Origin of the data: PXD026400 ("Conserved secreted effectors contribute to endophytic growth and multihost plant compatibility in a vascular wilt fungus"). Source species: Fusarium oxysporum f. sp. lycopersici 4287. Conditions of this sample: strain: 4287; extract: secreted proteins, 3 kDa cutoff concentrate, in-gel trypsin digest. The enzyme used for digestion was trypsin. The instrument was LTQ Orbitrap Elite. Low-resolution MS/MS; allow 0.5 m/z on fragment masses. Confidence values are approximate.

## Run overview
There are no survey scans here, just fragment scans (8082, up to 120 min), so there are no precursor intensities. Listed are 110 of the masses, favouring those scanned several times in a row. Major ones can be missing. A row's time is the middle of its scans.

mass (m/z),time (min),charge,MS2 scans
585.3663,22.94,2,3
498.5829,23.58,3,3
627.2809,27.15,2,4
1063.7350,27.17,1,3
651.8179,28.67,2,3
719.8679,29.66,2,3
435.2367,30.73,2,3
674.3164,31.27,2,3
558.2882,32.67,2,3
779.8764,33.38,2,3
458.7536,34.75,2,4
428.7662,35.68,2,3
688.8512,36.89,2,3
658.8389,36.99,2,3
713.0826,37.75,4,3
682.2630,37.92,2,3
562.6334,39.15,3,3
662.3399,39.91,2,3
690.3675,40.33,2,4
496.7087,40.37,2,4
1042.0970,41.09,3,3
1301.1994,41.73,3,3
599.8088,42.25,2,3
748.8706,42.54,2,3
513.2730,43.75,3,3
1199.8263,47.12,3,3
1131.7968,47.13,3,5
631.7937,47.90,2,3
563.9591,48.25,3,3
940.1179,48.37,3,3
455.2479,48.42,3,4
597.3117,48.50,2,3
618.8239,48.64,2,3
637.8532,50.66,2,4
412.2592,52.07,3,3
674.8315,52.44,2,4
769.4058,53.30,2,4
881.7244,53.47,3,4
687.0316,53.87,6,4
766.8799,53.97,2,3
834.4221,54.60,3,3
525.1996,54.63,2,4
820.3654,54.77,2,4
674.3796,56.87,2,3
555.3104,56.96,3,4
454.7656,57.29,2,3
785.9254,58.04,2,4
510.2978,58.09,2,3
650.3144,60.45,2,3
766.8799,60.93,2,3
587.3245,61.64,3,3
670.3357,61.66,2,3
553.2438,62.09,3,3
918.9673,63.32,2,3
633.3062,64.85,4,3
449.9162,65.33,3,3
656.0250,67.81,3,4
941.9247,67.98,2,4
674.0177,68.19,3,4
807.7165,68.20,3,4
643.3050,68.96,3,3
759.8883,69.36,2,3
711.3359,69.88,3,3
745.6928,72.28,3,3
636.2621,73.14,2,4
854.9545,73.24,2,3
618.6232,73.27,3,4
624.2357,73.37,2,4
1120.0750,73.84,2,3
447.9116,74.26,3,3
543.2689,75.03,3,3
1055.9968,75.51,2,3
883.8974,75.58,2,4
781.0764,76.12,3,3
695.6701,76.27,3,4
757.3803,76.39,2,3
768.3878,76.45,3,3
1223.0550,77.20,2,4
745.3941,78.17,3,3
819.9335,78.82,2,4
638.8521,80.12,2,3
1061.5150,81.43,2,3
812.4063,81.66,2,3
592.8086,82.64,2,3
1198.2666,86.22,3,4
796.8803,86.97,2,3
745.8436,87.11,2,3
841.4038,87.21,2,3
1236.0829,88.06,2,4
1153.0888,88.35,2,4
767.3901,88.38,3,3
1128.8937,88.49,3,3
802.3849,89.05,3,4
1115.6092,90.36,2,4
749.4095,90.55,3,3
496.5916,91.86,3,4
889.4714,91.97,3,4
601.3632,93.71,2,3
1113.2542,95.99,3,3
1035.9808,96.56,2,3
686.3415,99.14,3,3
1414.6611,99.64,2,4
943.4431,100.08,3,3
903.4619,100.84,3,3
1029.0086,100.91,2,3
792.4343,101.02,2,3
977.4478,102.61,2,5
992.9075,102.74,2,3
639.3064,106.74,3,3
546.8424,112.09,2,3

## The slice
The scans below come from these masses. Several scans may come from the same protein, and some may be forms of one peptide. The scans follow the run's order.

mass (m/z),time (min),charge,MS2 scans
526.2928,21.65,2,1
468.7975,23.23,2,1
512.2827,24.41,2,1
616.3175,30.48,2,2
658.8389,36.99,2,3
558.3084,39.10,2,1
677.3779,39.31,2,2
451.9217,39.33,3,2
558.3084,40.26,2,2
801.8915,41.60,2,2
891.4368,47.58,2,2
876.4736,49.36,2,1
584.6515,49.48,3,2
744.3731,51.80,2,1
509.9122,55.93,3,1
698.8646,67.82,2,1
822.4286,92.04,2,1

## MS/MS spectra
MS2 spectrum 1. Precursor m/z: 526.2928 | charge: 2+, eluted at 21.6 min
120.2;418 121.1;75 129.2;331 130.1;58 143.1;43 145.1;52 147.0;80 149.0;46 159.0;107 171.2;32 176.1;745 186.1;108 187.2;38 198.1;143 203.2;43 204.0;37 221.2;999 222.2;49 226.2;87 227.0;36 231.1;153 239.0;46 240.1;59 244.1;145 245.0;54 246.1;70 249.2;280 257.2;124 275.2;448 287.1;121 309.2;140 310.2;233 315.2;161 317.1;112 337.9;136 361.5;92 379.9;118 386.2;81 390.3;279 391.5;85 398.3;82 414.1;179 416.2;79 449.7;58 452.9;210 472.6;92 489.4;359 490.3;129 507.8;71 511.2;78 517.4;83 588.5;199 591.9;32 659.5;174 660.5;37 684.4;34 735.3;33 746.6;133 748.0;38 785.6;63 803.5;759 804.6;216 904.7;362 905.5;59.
Hits:
- FTGSAVVDKK (confident)
Source protein: beta-fructofuranosidase (FRV6_13117, A0A2H3U4I1)
Explained peaks: y(1)-H2O (129.2); a(2) (221.2); b(2)-H2O (231.1); b(2) (249.2); y(2)-H2O (257.2); y(2) (275.2); y(3) (390.3); y(3) isotope (391.5); y(9)++ (452.9); y(4) (489.4); y(4) isotope (490.3); precursor-H2O++ (517.4); y(5) (588.5); y(6) (659.5); y(6) isotope (660.5); y(7) (746.6); y(8)-H2O (785.6); y(8) (803.5); y(8) isotope (804.6); y(9) (904.7); b(9) (905.5)

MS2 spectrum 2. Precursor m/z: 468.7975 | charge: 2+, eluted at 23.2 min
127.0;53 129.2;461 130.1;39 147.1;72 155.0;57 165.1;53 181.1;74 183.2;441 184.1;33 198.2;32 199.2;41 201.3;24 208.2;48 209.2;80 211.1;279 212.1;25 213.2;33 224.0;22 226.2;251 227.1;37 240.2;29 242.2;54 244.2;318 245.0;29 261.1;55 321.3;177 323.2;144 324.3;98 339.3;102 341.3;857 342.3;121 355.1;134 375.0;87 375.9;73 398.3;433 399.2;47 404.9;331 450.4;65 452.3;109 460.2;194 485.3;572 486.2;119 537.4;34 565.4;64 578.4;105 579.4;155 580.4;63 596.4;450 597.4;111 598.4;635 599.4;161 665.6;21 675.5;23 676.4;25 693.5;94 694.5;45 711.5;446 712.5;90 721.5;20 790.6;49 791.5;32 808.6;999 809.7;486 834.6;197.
Hits:
- KPIISGPPK (confident)
Source protein: beta-fructofuranosidase (FRV6_13117, A0A2H3U4I1)
Explained peaks: y(1)-H2O (129.2); y(1) (147.1); a(2) (198.2); b(2)-H2O (208.2); b(2)-NH3 (209.2); b(2) (226.2); y(2) (244.2); b(3)-H2O (321.3); y(3)-H2O (323.2); b(3) (339.3); y(3) (341.3); y(4) (398.3); y(4) isotope (399.2); y(8)++ (404.9); b(4) (452.3); y(5) (485.3); y(5) isotope (486.2); b(6)-H2O (578.4); b(6)-NH3 (579.4); b(6) (596.4); b(6) isotope (597.4); y(6) (598.4); y(6) isotope (599.4); b(7)-H2O (675.5); b(7)-NH3 (676.4); b(7) (693.5); y(7) (711.5); y(7) isotope (712.5); y(8) (808.6); y(8) isotope (809.7)

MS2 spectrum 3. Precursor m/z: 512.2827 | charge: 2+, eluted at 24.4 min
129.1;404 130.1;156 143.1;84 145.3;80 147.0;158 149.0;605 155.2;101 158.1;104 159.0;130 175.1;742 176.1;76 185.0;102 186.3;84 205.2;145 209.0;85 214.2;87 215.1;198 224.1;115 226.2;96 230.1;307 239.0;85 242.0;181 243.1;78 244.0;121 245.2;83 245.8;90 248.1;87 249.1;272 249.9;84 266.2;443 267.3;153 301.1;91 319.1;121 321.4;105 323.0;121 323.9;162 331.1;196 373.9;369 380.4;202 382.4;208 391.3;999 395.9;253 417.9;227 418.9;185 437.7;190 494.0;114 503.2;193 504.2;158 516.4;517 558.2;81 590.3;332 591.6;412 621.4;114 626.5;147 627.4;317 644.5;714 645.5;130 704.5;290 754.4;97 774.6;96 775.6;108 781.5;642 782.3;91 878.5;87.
Hits:
- LEHQLIDR (leaning)
Source protein: Catalase-peroxidase (katG, A0A0J9VP69), if the peptide is right
Explained peaks: y(1) (175.1); a(2) (215.1); y(5)++ (323.0); b(3) (380.4); y(6)++ (391.3); y(4) (516.4); b(5) (621.4); y(5)-NH3 (627.4); y(5) (644.5); y(5) isotope (645.5); y(6) (781.5); y(6) isotope (782.3)

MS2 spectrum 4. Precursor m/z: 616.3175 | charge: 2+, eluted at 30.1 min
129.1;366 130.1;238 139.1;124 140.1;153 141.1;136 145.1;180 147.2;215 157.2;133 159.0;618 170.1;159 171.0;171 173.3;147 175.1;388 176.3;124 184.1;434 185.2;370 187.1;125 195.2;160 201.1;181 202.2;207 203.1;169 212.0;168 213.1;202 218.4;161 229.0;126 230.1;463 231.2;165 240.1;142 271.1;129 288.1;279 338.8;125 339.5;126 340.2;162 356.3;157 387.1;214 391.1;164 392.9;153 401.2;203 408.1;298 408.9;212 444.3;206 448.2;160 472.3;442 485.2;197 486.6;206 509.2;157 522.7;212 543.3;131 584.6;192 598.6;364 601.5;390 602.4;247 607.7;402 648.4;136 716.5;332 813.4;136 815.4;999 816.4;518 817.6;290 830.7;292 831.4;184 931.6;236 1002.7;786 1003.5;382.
Hits:
- QTATNDEALIR (confident)
Source protein: beta-fructofuranosidase (FRV6_13117, A0A2H3U4I1)
Explained peaks: y(1)-H2O (157.2); y(1) (175.1); a(2) (202.2); b(2)-NH3 (213.1); b(2) (230.1); y(4) (472.3); y(5) (601.5); precursor-H2O++ (607.7); y(6) (716.5); b(8)-H2O (813.4); y(7) (830.7); b(8) (831.4); y(8) (931.6); y(9) (1002.7); y(9) isotope (1003.5)

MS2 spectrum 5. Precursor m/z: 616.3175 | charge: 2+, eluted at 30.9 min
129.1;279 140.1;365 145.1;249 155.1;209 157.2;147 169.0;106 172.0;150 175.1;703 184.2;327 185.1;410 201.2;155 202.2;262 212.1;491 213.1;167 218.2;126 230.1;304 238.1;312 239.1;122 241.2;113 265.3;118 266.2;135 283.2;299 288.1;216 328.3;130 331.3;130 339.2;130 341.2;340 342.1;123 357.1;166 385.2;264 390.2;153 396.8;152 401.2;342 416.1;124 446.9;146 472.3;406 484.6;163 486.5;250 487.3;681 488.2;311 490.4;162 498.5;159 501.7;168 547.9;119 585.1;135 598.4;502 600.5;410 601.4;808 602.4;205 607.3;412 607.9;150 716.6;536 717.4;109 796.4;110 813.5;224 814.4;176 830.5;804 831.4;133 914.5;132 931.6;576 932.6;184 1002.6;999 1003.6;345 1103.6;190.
The same precursor as scan 4. The peaks in common include that scan's b(2), y(1), y(4), y(5), y(6), y(7), y(8) and y(9).
Hits:
- QTATNDEALIR (confident)
Source protein: beta-fructofuranosidase (FRV6_13117, A0A2H3U4I1)
Explained peaks: y(1)-H2O (157.2); y(1) (175.1); a(2) (202.2); b(2)-H2O (212.1); b(2) (230.1); b(3)-H2O (283.2); y(2) (288.1); b(4)-NH3 (385.2); y(3) (401.2); y(7)++ (416.1); y(4) (472.3); y(9)++ (501.7); y(5) (601.4); y(5) isotope (602.4); precursor-H2O++ (607.3); y(6) (716.6); y(7) (830.5); y(8)-NH3 (914.5); y(8) (931.6); y(8) isotope (932.6); y(9) (1002.6); y(9) isotope (1003.6); y(10) (1103.6)

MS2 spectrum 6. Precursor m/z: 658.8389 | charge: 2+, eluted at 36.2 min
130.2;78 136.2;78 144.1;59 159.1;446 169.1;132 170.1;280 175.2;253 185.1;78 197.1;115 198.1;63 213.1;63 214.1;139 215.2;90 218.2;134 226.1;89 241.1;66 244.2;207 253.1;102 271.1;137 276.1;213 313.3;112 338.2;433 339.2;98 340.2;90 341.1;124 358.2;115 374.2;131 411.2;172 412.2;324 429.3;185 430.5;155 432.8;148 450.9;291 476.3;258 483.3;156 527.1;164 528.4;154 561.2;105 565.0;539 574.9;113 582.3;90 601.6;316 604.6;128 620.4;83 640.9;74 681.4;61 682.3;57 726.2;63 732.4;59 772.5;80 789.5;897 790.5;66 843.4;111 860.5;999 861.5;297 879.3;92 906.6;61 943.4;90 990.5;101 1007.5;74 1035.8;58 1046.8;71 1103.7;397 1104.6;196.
Hits:
- VNGWAGQQSITR (confident)
Source protein: beta-fructofuranosidase (FRV6_13117, A0A2H3U4I1)
Explained peaks: Imm-W (159.1); y(1) (175.2); b(2)-NH3 (197.1); b(2) (214.1); b(3)-H2O (253.1); b(3) (271.1); y(2) (276.1); a(4) (429.3); y(4) (476.3); b(5) (528.4); y(5) (604.6); y(6) (732.4); y(7)-NH3 (772.5); y(7) (789.5); y(7) isotope (790.5); y(8)-NH3 (843.4); y(8) (860.5); y(8) isotope (861.5); y(9) (1046.8); y(10) (1103.7); y(10) isotope (1104.6)

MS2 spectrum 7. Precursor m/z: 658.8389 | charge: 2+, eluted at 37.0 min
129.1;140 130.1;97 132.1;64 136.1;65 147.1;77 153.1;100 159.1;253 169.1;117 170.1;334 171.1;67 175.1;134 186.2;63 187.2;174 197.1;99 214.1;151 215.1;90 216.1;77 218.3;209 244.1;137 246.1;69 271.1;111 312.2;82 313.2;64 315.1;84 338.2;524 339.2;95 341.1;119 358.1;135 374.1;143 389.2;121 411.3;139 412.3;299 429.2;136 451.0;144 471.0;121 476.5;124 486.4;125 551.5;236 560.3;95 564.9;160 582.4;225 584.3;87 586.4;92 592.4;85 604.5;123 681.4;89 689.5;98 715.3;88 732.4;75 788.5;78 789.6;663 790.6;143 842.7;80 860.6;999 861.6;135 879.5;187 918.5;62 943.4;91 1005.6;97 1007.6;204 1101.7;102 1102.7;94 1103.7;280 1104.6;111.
The same precursor as scan 6. Recurring here: scan 6's b(3), y(1), y(4), y(5), y(6), y(7), y(8) and y(10).
Hits:
- VNGWAGQQSITR (confident)
Source protein: beta-fructofuranosidase (FRV6_13117, A0A2H3U4I1)
Explained peaks: Imm-W (159.1); y(1) (175.1); a(2) (186.2); b(2)-NH3 (197.1); b(2) (214.1); b(3) (271.1); y(3) (389.2); a(4) (429.2); y(4) (476.5); y(5)-H2O (586.4); y(5) (604.5); y(6) (732.4); y(7) (789.6); y(7) isotope (790.6); y(8)-H2O (842.7); y(8) (860.6); y(8) isotope (861.6); y(10) (1103.7); y(10) isotope (1104.6)

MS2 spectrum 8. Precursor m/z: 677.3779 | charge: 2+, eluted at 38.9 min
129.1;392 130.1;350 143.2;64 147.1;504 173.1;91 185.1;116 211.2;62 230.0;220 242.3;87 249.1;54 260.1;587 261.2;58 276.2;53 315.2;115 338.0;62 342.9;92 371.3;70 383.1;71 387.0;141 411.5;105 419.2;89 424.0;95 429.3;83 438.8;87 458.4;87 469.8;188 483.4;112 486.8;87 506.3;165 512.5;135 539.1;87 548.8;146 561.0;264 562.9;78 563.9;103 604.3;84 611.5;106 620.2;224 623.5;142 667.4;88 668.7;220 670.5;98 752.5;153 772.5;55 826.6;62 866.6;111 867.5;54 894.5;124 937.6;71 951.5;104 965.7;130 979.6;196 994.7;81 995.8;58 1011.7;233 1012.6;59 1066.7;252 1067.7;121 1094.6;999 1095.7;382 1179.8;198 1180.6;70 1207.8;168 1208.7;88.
Hits:
- DGGLGQRPIAELK (confident)
Source protein: beta-fructofuranosidase (FRV6_13117, A0A2H3U4I1)
Explained peaks: y(1)-H2O (129.1); y(1) (147.1); b(2) (173.1); b(3) (230.0); y(2)-H2O (242.3); y(2) (260.1); a(4) (315.2); b(7)++ or b(4) (342.9); y(3)-H2O (371.3); b(10)++ (483.4); y(9)++ (506.3); y(10)++ (562.9); y(12)++ (620.2); b(7)-NH3 (667.4); precursor-H2O++ (668.7); y(6) (670.5); y(7) (826.6); b(9) (894.5); b(10) (965.7); y(9)-NH3 (994.7); y(9)-NH3 isotope (995.8); y(9) (1011.7); y(9) isotope (1012.6); b(11) (1094.6); b(11) isotope (1095.7); b(12) (1207.8); b(12) isotope (1208.7)

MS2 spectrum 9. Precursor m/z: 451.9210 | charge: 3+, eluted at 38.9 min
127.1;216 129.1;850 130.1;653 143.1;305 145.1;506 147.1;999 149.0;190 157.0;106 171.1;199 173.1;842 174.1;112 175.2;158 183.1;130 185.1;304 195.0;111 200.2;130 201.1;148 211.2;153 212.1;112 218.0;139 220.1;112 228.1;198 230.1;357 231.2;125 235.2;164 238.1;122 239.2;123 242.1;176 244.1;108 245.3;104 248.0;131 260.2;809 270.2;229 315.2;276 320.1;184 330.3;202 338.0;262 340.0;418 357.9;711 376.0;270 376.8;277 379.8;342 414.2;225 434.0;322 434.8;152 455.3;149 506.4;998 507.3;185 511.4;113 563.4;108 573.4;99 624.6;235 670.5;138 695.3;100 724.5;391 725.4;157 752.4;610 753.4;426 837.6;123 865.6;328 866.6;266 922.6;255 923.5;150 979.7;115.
Same neutral mass as scan 8, at another charge and at about the same time. The peaks in common include that scan's b(2), b(3), y(1), y(2), y(6) and y(9)++.
Hits:
- DGGLGQRPIAELK (confident)
Source protein: beta-fructofuranosidase (FRV6_13117, A0A2H3U4I1)
Explained peaks: y(1)-H2O (129.1); a(2) (145.1); y(1) (147.1); b(2) (173.1); b(3) (230.1); y(2) (260.2); y(9)++ (506.4); y(5) (573.4); y(6) (670.5)

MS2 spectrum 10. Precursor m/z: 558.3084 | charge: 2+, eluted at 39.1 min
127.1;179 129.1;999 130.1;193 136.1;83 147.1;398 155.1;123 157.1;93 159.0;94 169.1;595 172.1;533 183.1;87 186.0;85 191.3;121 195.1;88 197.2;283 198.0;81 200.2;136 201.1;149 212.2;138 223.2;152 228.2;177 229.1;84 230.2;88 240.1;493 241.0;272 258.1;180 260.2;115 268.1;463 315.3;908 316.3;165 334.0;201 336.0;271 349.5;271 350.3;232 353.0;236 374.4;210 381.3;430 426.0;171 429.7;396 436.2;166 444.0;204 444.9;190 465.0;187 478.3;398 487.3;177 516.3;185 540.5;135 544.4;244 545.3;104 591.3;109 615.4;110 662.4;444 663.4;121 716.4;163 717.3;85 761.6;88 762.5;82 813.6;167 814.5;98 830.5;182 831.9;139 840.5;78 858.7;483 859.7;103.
Hits:
- EQPVALYPAK (confident)
Source protein: beta-fructofuranosidase (FRV6_13117, A0A2H3U4I1)
Explained peaks: y(1)-H2O (129.1); Imm-Y (136.1); y(1) (147.1); y(2)-H2O (200.2); y(2)-NH3 (201.1); a(2) (230.2); b(2)-H2O (240.1); b(2) (258.1); y(3) (315.3); y(7)++ (381.3); y(8)++ (429.7); y(4) (478.3); y(5) (591.3); y(6) (662.4); y(6) isotope (663.4); y(7) (761.6); y(8)-H2O (840.5); y(8) (858.7); y(8) isotope (859.7)

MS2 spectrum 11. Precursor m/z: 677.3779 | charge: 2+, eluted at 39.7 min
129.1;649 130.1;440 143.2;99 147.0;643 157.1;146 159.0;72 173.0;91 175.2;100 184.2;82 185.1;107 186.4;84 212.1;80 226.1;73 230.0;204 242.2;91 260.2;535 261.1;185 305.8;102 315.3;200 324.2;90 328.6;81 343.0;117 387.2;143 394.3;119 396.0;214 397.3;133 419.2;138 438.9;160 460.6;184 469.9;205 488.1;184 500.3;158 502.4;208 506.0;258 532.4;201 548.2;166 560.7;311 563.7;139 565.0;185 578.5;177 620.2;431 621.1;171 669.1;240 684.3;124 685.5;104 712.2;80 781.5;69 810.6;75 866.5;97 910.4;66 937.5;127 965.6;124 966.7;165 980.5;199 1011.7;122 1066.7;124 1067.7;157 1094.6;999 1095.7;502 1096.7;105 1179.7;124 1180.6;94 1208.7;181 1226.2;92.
Same precursor as scan 8. Recurring here: that scan's b(2), b(3), b(10), b(11), y(1), y(2), y(9) and y(12)++.
Hits:
- DGGLGQRPIAELK (confident)
Source protein: beta-fructofuranosidase (FRV6_13117, A0A2H3U4I1)
Explained peaks: y(1)-H2O (129.1); y(1) (147.0); b(2) (173.0); b(3)-H2O (212.1); b(3) (230.0); y(2)-H2O (242.2); y(2) (260.2); b(4) (343.0); y(12)++ (620.2); b(7) (684.3); b(8) (781.5); a(9) (866.5); y(8)-NH3 or a(10) (937.5); b(10) (965.6); y(9) (1011.7); b(11) (1094.6); b(11) isotope (1095.7); a(12) (1179.7)

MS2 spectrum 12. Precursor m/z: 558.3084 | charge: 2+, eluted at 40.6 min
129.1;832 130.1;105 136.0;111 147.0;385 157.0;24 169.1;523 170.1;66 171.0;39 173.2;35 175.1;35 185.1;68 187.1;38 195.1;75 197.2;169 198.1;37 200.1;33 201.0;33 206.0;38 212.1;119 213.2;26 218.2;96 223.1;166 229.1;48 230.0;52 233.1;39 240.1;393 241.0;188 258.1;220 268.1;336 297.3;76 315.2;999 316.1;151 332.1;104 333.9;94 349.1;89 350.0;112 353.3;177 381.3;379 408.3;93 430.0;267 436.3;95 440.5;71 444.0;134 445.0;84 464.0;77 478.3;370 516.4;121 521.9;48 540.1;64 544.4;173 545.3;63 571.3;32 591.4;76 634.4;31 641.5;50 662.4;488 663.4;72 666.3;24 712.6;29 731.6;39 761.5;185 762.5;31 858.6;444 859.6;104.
The same precursor as scan 10, but 2 min later. The peaks in common include scan 10's y(3), y(4), y(5), y(6), y(7), y(7)++, y(8) and y(8)++.
Hits:
- EQPVALYPAK (confident)
Source protein: beta-fructofuranosidase (FRV6_13117, A0A2H3U4I1)
Explained peaks: y(1)-H2O (129.1); Imm-Y (136.0); y(1) (147.0); y(2)-H2O (200.1); y(2) (218.2); a(2) (230.0); b(2)-H2O (240.1); b(2) (258.1); y(3)-H2O (297.3); y(3) (315.2); y(6)++ (332.1); y(7)++ (381.3); y(8)++ (430.0); b(4)-H2O (436.3); y(4) (478.3); y(5) (591.4); y(6) (662.4); y(6) isotope (663.4); y(7) (761.5); y(7) isotope (762.5); y(8) (858.6); y(8) isotope (859.6)

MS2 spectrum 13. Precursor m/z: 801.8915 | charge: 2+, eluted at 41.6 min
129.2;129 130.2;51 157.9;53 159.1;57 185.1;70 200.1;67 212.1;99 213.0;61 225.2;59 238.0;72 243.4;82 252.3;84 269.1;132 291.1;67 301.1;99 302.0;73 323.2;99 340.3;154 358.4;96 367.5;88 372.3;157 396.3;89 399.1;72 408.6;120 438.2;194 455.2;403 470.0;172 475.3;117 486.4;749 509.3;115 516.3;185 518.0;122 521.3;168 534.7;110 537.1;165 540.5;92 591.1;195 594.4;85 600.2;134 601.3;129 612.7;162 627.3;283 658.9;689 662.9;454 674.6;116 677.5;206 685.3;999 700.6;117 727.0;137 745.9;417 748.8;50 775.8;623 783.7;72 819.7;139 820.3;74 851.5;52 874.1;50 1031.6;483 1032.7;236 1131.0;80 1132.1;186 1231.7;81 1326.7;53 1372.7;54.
Hits:
- DANATVPDAFDPNKK (confident)
Source protein: Catalase-peroxidase (katG, A0A0J9VP69)
Explained peaks: y(1)-H2O (129.2); a(2) (159.1); b(3) (301.1); b(4) (372.3); b(5)-H2O (455.2); y(4) (486.4); y(9)++ (516.3); y(7) (819.7); y(9) (1031.6); y(9) isotope (1032.7); y(11) (1231.7)

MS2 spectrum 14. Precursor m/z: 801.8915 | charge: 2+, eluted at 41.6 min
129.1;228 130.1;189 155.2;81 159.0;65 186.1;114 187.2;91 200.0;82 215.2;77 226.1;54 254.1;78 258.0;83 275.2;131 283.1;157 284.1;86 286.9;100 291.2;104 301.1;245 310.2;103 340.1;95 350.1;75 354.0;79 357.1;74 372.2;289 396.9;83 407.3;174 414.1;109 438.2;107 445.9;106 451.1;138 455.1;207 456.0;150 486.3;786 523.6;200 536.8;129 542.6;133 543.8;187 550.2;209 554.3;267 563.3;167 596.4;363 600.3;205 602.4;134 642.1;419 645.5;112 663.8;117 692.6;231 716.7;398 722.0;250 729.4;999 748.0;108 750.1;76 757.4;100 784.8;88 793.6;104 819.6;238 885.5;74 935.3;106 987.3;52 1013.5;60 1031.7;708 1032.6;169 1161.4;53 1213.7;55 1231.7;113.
Same precursor as scan 13 and at about the same time. The peaks in common include scan 13's b(3), b(4), y(4), y(7), y(9) and y(11).
Hits:
- DANATVPDAFDPNKK (confident)
Source protein: Catalase-peroxidase (katG, A0A0J9VP69)
Explained peaks: y(1)-H2O (129.1); a(2) (159.0); y(2) (275.2); b(3)-H2O (283.1); b(3) (301.1); b(4)-H2O (354.0); b(4) (372.2); b(5)-H2O (455.1); y(4) (486.3); b(6)-H2O (554.3); y(7) (819.6); y(9)-H2O (1013.5); y(9) (1031.7); y(9) isotope (1032.6); y(11)-H2O (1213.7); y(11) (1231.7)

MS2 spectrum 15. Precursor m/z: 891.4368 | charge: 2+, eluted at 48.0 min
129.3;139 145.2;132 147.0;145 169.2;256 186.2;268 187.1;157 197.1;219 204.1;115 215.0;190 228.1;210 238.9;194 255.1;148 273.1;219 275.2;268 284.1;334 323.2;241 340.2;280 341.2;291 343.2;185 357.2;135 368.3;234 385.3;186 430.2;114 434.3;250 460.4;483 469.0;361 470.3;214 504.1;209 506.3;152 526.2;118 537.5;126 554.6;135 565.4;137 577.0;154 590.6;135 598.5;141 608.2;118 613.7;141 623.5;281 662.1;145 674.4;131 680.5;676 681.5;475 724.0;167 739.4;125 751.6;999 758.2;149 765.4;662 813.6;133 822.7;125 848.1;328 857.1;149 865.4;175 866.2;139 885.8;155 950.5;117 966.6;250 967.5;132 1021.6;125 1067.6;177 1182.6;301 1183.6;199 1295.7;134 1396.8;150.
Hits:
- GAGSLTLDTTNAGYGQAGK (confident)
Source protein: beta-fructofuranosidase (FRV6_13117, A0A2H3U4I1)
Explained peaks: b(2) or y(1)-H2O (129.3); y(1) (147.0); b(3) (186.2); y(2) (204.1); b(4)-H2O (255.1); b(4) (273.1); y(3) (275.2); b(5)-H2O (368.3); y(4)-H2O (385.3); y(5) (460.4); y(6) (623.5); y(7) (680.5); y(8) (751.6); y(9) (865.4); y(10) (966.6); y(10) isotope (967.5); y(11) (1067.6); y(12) (1182.6); y(12) isotope (1183.6); y(13) (1295.7); y(14) (1396.8)

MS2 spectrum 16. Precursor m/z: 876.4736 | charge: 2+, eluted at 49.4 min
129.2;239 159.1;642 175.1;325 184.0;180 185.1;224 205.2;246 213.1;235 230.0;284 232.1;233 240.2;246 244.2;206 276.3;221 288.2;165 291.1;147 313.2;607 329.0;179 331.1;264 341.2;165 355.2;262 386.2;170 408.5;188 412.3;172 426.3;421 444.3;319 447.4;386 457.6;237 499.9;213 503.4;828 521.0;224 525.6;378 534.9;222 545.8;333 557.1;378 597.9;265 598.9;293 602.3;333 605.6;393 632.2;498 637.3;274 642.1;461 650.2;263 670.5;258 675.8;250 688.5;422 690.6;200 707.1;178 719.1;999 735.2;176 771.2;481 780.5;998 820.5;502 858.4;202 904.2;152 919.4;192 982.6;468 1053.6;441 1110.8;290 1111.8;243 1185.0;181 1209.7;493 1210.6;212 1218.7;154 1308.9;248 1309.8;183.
Hits:
- SAATIVVGAHQDSINLR (confident)
Source protein: Peptide hydrolase (FOXG_04565, A0A0J9UP67)
Explained peaks: b(2) (159.1); y(1) (175.1); b(3) (230.0); y(2) (288.2); b(4)-H2O (313.2); b(4) (331.1); b(5)-H2O (426.3); b(5) (444.3); y(5) (602.3); y(11)++ (605.6); y(8) (982.6); y(9) (1053.6); y(10) (1110.8); y(10) isotope (1111.8); y(11) (1209.7); y(11) isotope (1210.6); y(12) (1308.9); y(12) isotope (1309.8)

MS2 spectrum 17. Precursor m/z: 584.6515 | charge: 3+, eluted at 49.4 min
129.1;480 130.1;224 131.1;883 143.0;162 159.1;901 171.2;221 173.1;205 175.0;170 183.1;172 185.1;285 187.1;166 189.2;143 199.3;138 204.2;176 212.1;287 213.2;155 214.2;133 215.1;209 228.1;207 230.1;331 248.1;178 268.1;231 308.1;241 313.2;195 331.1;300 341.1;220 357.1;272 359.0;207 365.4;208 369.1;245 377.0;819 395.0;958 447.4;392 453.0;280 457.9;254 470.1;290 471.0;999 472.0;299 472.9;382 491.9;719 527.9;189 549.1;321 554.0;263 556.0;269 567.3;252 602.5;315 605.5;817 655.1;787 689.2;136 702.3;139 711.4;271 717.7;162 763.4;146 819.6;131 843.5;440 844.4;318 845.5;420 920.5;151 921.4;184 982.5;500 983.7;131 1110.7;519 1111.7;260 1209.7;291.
Same neutral mass as scan 16, at another charge and at about the same time. The peaks in common include scan 16's b(2), b(3), b(4), y(5), y(8), y(10), y(11) and y(11)++.
Hits:
- SAATIVVGAHQDSINLR (confident)
Source protein: Peptide hydrolase (FOXG_04565, A0A0J9UP67)
Explained peaks: a(2) (131.1); b(2) (159.1); b(3)-H2O (212.1); b(3) (230.1); b(4) (331.1); b(9)-H2O++ (377.0); y(8)++ (491.9); y(10)++ or y(16)+++ (556.0); y(5) (602.5); y(11)++ (605.5); y(12)++ (655.1); y(13)++ (711.4); y(7) (845.5); y(8) (982.5); y(8) isotope (983.7); y(10) (1110.7); y(10) isotope (1111.7); y(11) (1209.7)

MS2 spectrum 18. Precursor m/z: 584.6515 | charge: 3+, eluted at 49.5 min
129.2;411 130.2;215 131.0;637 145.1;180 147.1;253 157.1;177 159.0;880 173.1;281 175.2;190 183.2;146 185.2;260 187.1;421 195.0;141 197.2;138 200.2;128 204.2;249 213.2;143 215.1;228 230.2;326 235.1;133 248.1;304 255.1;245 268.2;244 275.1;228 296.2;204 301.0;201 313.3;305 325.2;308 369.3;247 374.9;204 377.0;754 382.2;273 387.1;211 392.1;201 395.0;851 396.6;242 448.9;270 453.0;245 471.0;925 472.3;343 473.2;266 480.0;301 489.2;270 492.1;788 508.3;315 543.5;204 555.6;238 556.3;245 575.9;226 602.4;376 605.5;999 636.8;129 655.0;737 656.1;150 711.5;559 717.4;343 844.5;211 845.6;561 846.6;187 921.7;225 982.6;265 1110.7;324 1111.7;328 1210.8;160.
The same precursor as scan 17 and at about the same time. The peaks in common include that scan's y(5), y(7), y(8), y(8)++, y(10), y(11)++, y(12)++ and y(13)++.
Hits:
- SAATIVVGAHQDSINLR (confident)
Source protein: Peptide hydrolase (FOXG_04565, A0A0J9UP67)
Explained peaks: a(2) (131.0); b(2) (159.0); y(1) (175.2); b(3) (230.2); b(9)-H2O++ (377.0); y(8)++ (492.1); y(14)+++ (508.3); b(6) (543.5); b(12)++ (575.9); y(5) (602.4); y(11)++ (605.5); y(12)++ (655.0); y(13)++ (711.5); y(6) (717.4); y(7) (845.6); y(7) isotope (846.6); y(8) (982.6); y(10) (1110.7)

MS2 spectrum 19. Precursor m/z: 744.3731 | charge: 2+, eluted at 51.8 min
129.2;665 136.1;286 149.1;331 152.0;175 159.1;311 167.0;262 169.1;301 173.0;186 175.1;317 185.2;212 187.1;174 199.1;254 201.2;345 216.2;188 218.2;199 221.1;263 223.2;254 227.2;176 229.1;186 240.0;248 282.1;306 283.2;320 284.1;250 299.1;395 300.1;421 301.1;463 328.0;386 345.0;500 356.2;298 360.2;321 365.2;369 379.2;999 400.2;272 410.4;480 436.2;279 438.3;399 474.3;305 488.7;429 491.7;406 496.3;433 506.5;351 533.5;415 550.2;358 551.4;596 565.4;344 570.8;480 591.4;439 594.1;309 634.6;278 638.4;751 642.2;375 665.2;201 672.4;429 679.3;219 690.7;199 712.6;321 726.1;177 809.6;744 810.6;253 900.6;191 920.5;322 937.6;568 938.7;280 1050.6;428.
Hits:
- SVNHLQPFADGFR (confident)
Source protein: Catalase-peroxidase (katG, A0A0J9VP69)
Explained peaks: a(2) (159.1); y(1) (175.1); b(2) (187.1); b(3)-H2O (283.2); b(3) (301.1); y(3) (379.2); b(4) (438.3); b(5) (551.4); y(5) (565.4); y(6) (712.6); y(7) (809.6); y(7) isotope (810.6); y(8) (937.6); y(8) isotope (938.7); y(9) (1050.6)

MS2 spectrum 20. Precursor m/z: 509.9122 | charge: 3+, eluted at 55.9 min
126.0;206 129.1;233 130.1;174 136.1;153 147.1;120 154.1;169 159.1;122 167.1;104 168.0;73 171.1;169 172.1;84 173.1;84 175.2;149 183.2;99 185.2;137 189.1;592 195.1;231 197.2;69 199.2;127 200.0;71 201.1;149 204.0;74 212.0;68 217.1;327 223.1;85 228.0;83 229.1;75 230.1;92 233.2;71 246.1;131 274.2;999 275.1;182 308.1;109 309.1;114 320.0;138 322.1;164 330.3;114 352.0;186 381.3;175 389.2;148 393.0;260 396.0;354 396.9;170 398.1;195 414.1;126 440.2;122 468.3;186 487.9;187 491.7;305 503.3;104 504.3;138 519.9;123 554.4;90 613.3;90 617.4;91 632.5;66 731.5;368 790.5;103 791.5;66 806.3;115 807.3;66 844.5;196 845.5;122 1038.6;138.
Hits:
- SESWGHINIDDVR (confident)
Source protein: beta-fructofuranosidase (FRV6_13117, A0A2H3U4I1)
Explained peaks: Imm-W (159.1); y(1) (175.2); a(2) (189.1); y(3)++ (195.1); b(2)-H2O (199.2); b(2) (217.1); y(2) (274.2); y(3) (389.2); y(8)++ (491.7); y(4) (504.3); y(9)++ (519.9); y(5) (617.4); y(6) (731.5); y(7) (844.5); y(7) isotope (845.5); y(9) (1038.6)

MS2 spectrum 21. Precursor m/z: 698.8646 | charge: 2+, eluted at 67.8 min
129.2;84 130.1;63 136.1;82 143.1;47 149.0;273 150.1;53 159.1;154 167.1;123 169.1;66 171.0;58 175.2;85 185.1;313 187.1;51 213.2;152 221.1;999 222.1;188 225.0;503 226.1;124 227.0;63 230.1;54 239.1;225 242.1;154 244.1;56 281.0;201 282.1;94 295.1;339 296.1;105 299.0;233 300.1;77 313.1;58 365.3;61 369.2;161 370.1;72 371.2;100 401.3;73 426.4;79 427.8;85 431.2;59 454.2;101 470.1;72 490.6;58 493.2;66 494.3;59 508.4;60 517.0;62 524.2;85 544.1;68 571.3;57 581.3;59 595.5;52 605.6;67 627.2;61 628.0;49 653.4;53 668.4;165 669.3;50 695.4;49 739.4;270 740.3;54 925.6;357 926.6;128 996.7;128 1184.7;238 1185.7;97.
Hits:
- LVSTAWASASTFR (confident)
Source protein: Catalase-peroxidase (katG, A0A0J9VP69)
Explained peaks: Imm-W (159.1); y(1) (175.2); a(2) (185.1); b(2) (213.2); b(4) (401.3); y(4)-NH3 (493.2); y(5) (581.3); y(6) (668.4); y(6) isotope (669.3); y(7) (739.4); y(7) isotope (740.3); y(8) (925.6); y(8) isotope (926.6); y(9) (996.7); y(11) (1184.7); y(11) isotope (1185.7)

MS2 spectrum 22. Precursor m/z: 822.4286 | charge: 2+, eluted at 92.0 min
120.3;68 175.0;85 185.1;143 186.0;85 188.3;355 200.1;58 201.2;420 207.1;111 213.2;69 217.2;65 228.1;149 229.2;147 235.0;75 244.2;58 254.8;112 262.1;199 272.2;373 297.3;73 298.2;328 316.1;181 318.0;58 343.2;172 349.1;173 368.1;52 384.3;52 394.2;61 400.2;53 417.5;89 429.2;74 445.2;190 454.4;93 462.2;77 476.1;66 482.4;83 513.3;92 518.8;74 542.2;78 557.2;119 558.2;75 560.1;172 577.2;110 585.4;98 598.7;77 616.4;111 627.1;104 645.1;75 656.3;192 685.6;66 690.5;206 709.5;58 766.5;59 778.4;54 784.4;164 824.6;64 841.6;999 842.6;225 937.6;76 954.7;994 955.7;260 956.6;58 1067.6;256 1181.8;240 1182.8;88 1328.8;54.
Hits:
- DLSFNILGQANQAPR (confident)
Source protein: beta-fructofuranosidase (FRV6_13117, A0A2H3U4I1)
Explained peaks: Imm-F (120.3); y(1) (175.0); a(2) (201.2); y(2) (272.2); b(3)-H2O (298.2); b(3) (316.1); y(3) (343.2); b(4)-H2O (445.2); y(4)-NH3 (454.4); b(5)-NH3 (560.1); b(5) (577.2); y(5) (585.4); y(6) (656.3); b(6) (690.5); y(7)-H2O (766.5); y(7) (784.4); y(8) (841.6); y(9)-NH3 (937.6); y(9) (954.7); y(9) isotope (955.7); y(10) (1067.6); y(11) (1181.8); y(11) isotope (1182.8); y(12) (1328.8)

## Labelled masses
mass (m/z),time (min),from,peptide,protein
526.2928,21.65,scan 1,FTGSAVVDKK,beta-fructofuranosidase (A0A2H3U4I1)
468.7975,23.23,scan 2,KPIISGPPK,beta-fructofuranosidase (A0A2H3U4I1)
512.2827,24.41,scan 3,LEHQLIDR (uncertain),"katG, if the peptide is right"
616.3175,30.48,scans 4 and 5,QTATNDEALIR,beta-fructofuranosidase (A0A2H3U4I1)
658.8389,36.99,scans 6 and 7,VNGWAGQQSITR,beta-fructofuranosidase (A0A2H3U4I1)
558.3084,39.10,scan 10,EQPVALYPAK,beta-fructofuranosidase (A0A2H3U4I1)
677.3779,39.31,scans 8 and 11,DGGLGQRPIAELK,beta-fructofuranosidase (A0A2H3U4I1)
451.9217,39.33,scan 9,DGGLGQRPIAELK,beta-fructofuranosidase (A0A2H3U4I1)
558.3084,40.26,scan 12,EQPVALYPAK,beta-fructofuranosidase (A0A2H3U4I1)
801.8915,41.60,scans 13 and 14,DANATVPDAFDPNKK,katG
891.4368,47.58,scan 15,GAGSLTLDTTNAGYGQAGK,beta-fructofuranosidase (A0A2H3U4I1)
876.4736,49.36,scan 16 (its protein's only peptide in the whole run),SAATIVVGAHQDSINLR,Peptide hydrolase (A0A0J9UP67) (rests on one peptide)
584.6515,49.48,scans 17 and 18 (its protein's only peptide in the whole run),SAATIVVGAHQDSINLR,Peptide hydrolase (A0A0J9UP67) (rests on one peptide)
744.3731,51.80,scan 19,SVNHLQPFADGFR,katG
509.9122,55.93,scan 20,SESWGHINIDDVR,beta-fructofuranosidase (A0A2H3U4I1)
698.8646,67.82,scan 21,LVSTAWASASTFR,katG
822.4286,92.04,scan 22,DLSFNILGQANQAPR,beta-fructofuranosidase (A0A2H3U4I1)

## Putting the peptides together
- Scans 1, 2, 4, 5, 6, 7, 8, 9, 10, 11, 12, 15, 20 and 22: 9 peptides of beta-fructofuranosidase (FRV6_13117, A0A2H3U4I1). These scans cover residues 132-142, 165-177, 188-202, 272-281, 292-301, 342-350, 491-502, 509-521 and 584-602 of its 674 residues.
- Scans 13, 14, 19 and 21: 3 peptides of Catalase-peroxidase (katG, A0A0J9VP69). These scans cover residues 409-423, 523-535 and 633-645 of its 801 residues. Scan 3 may belong here too.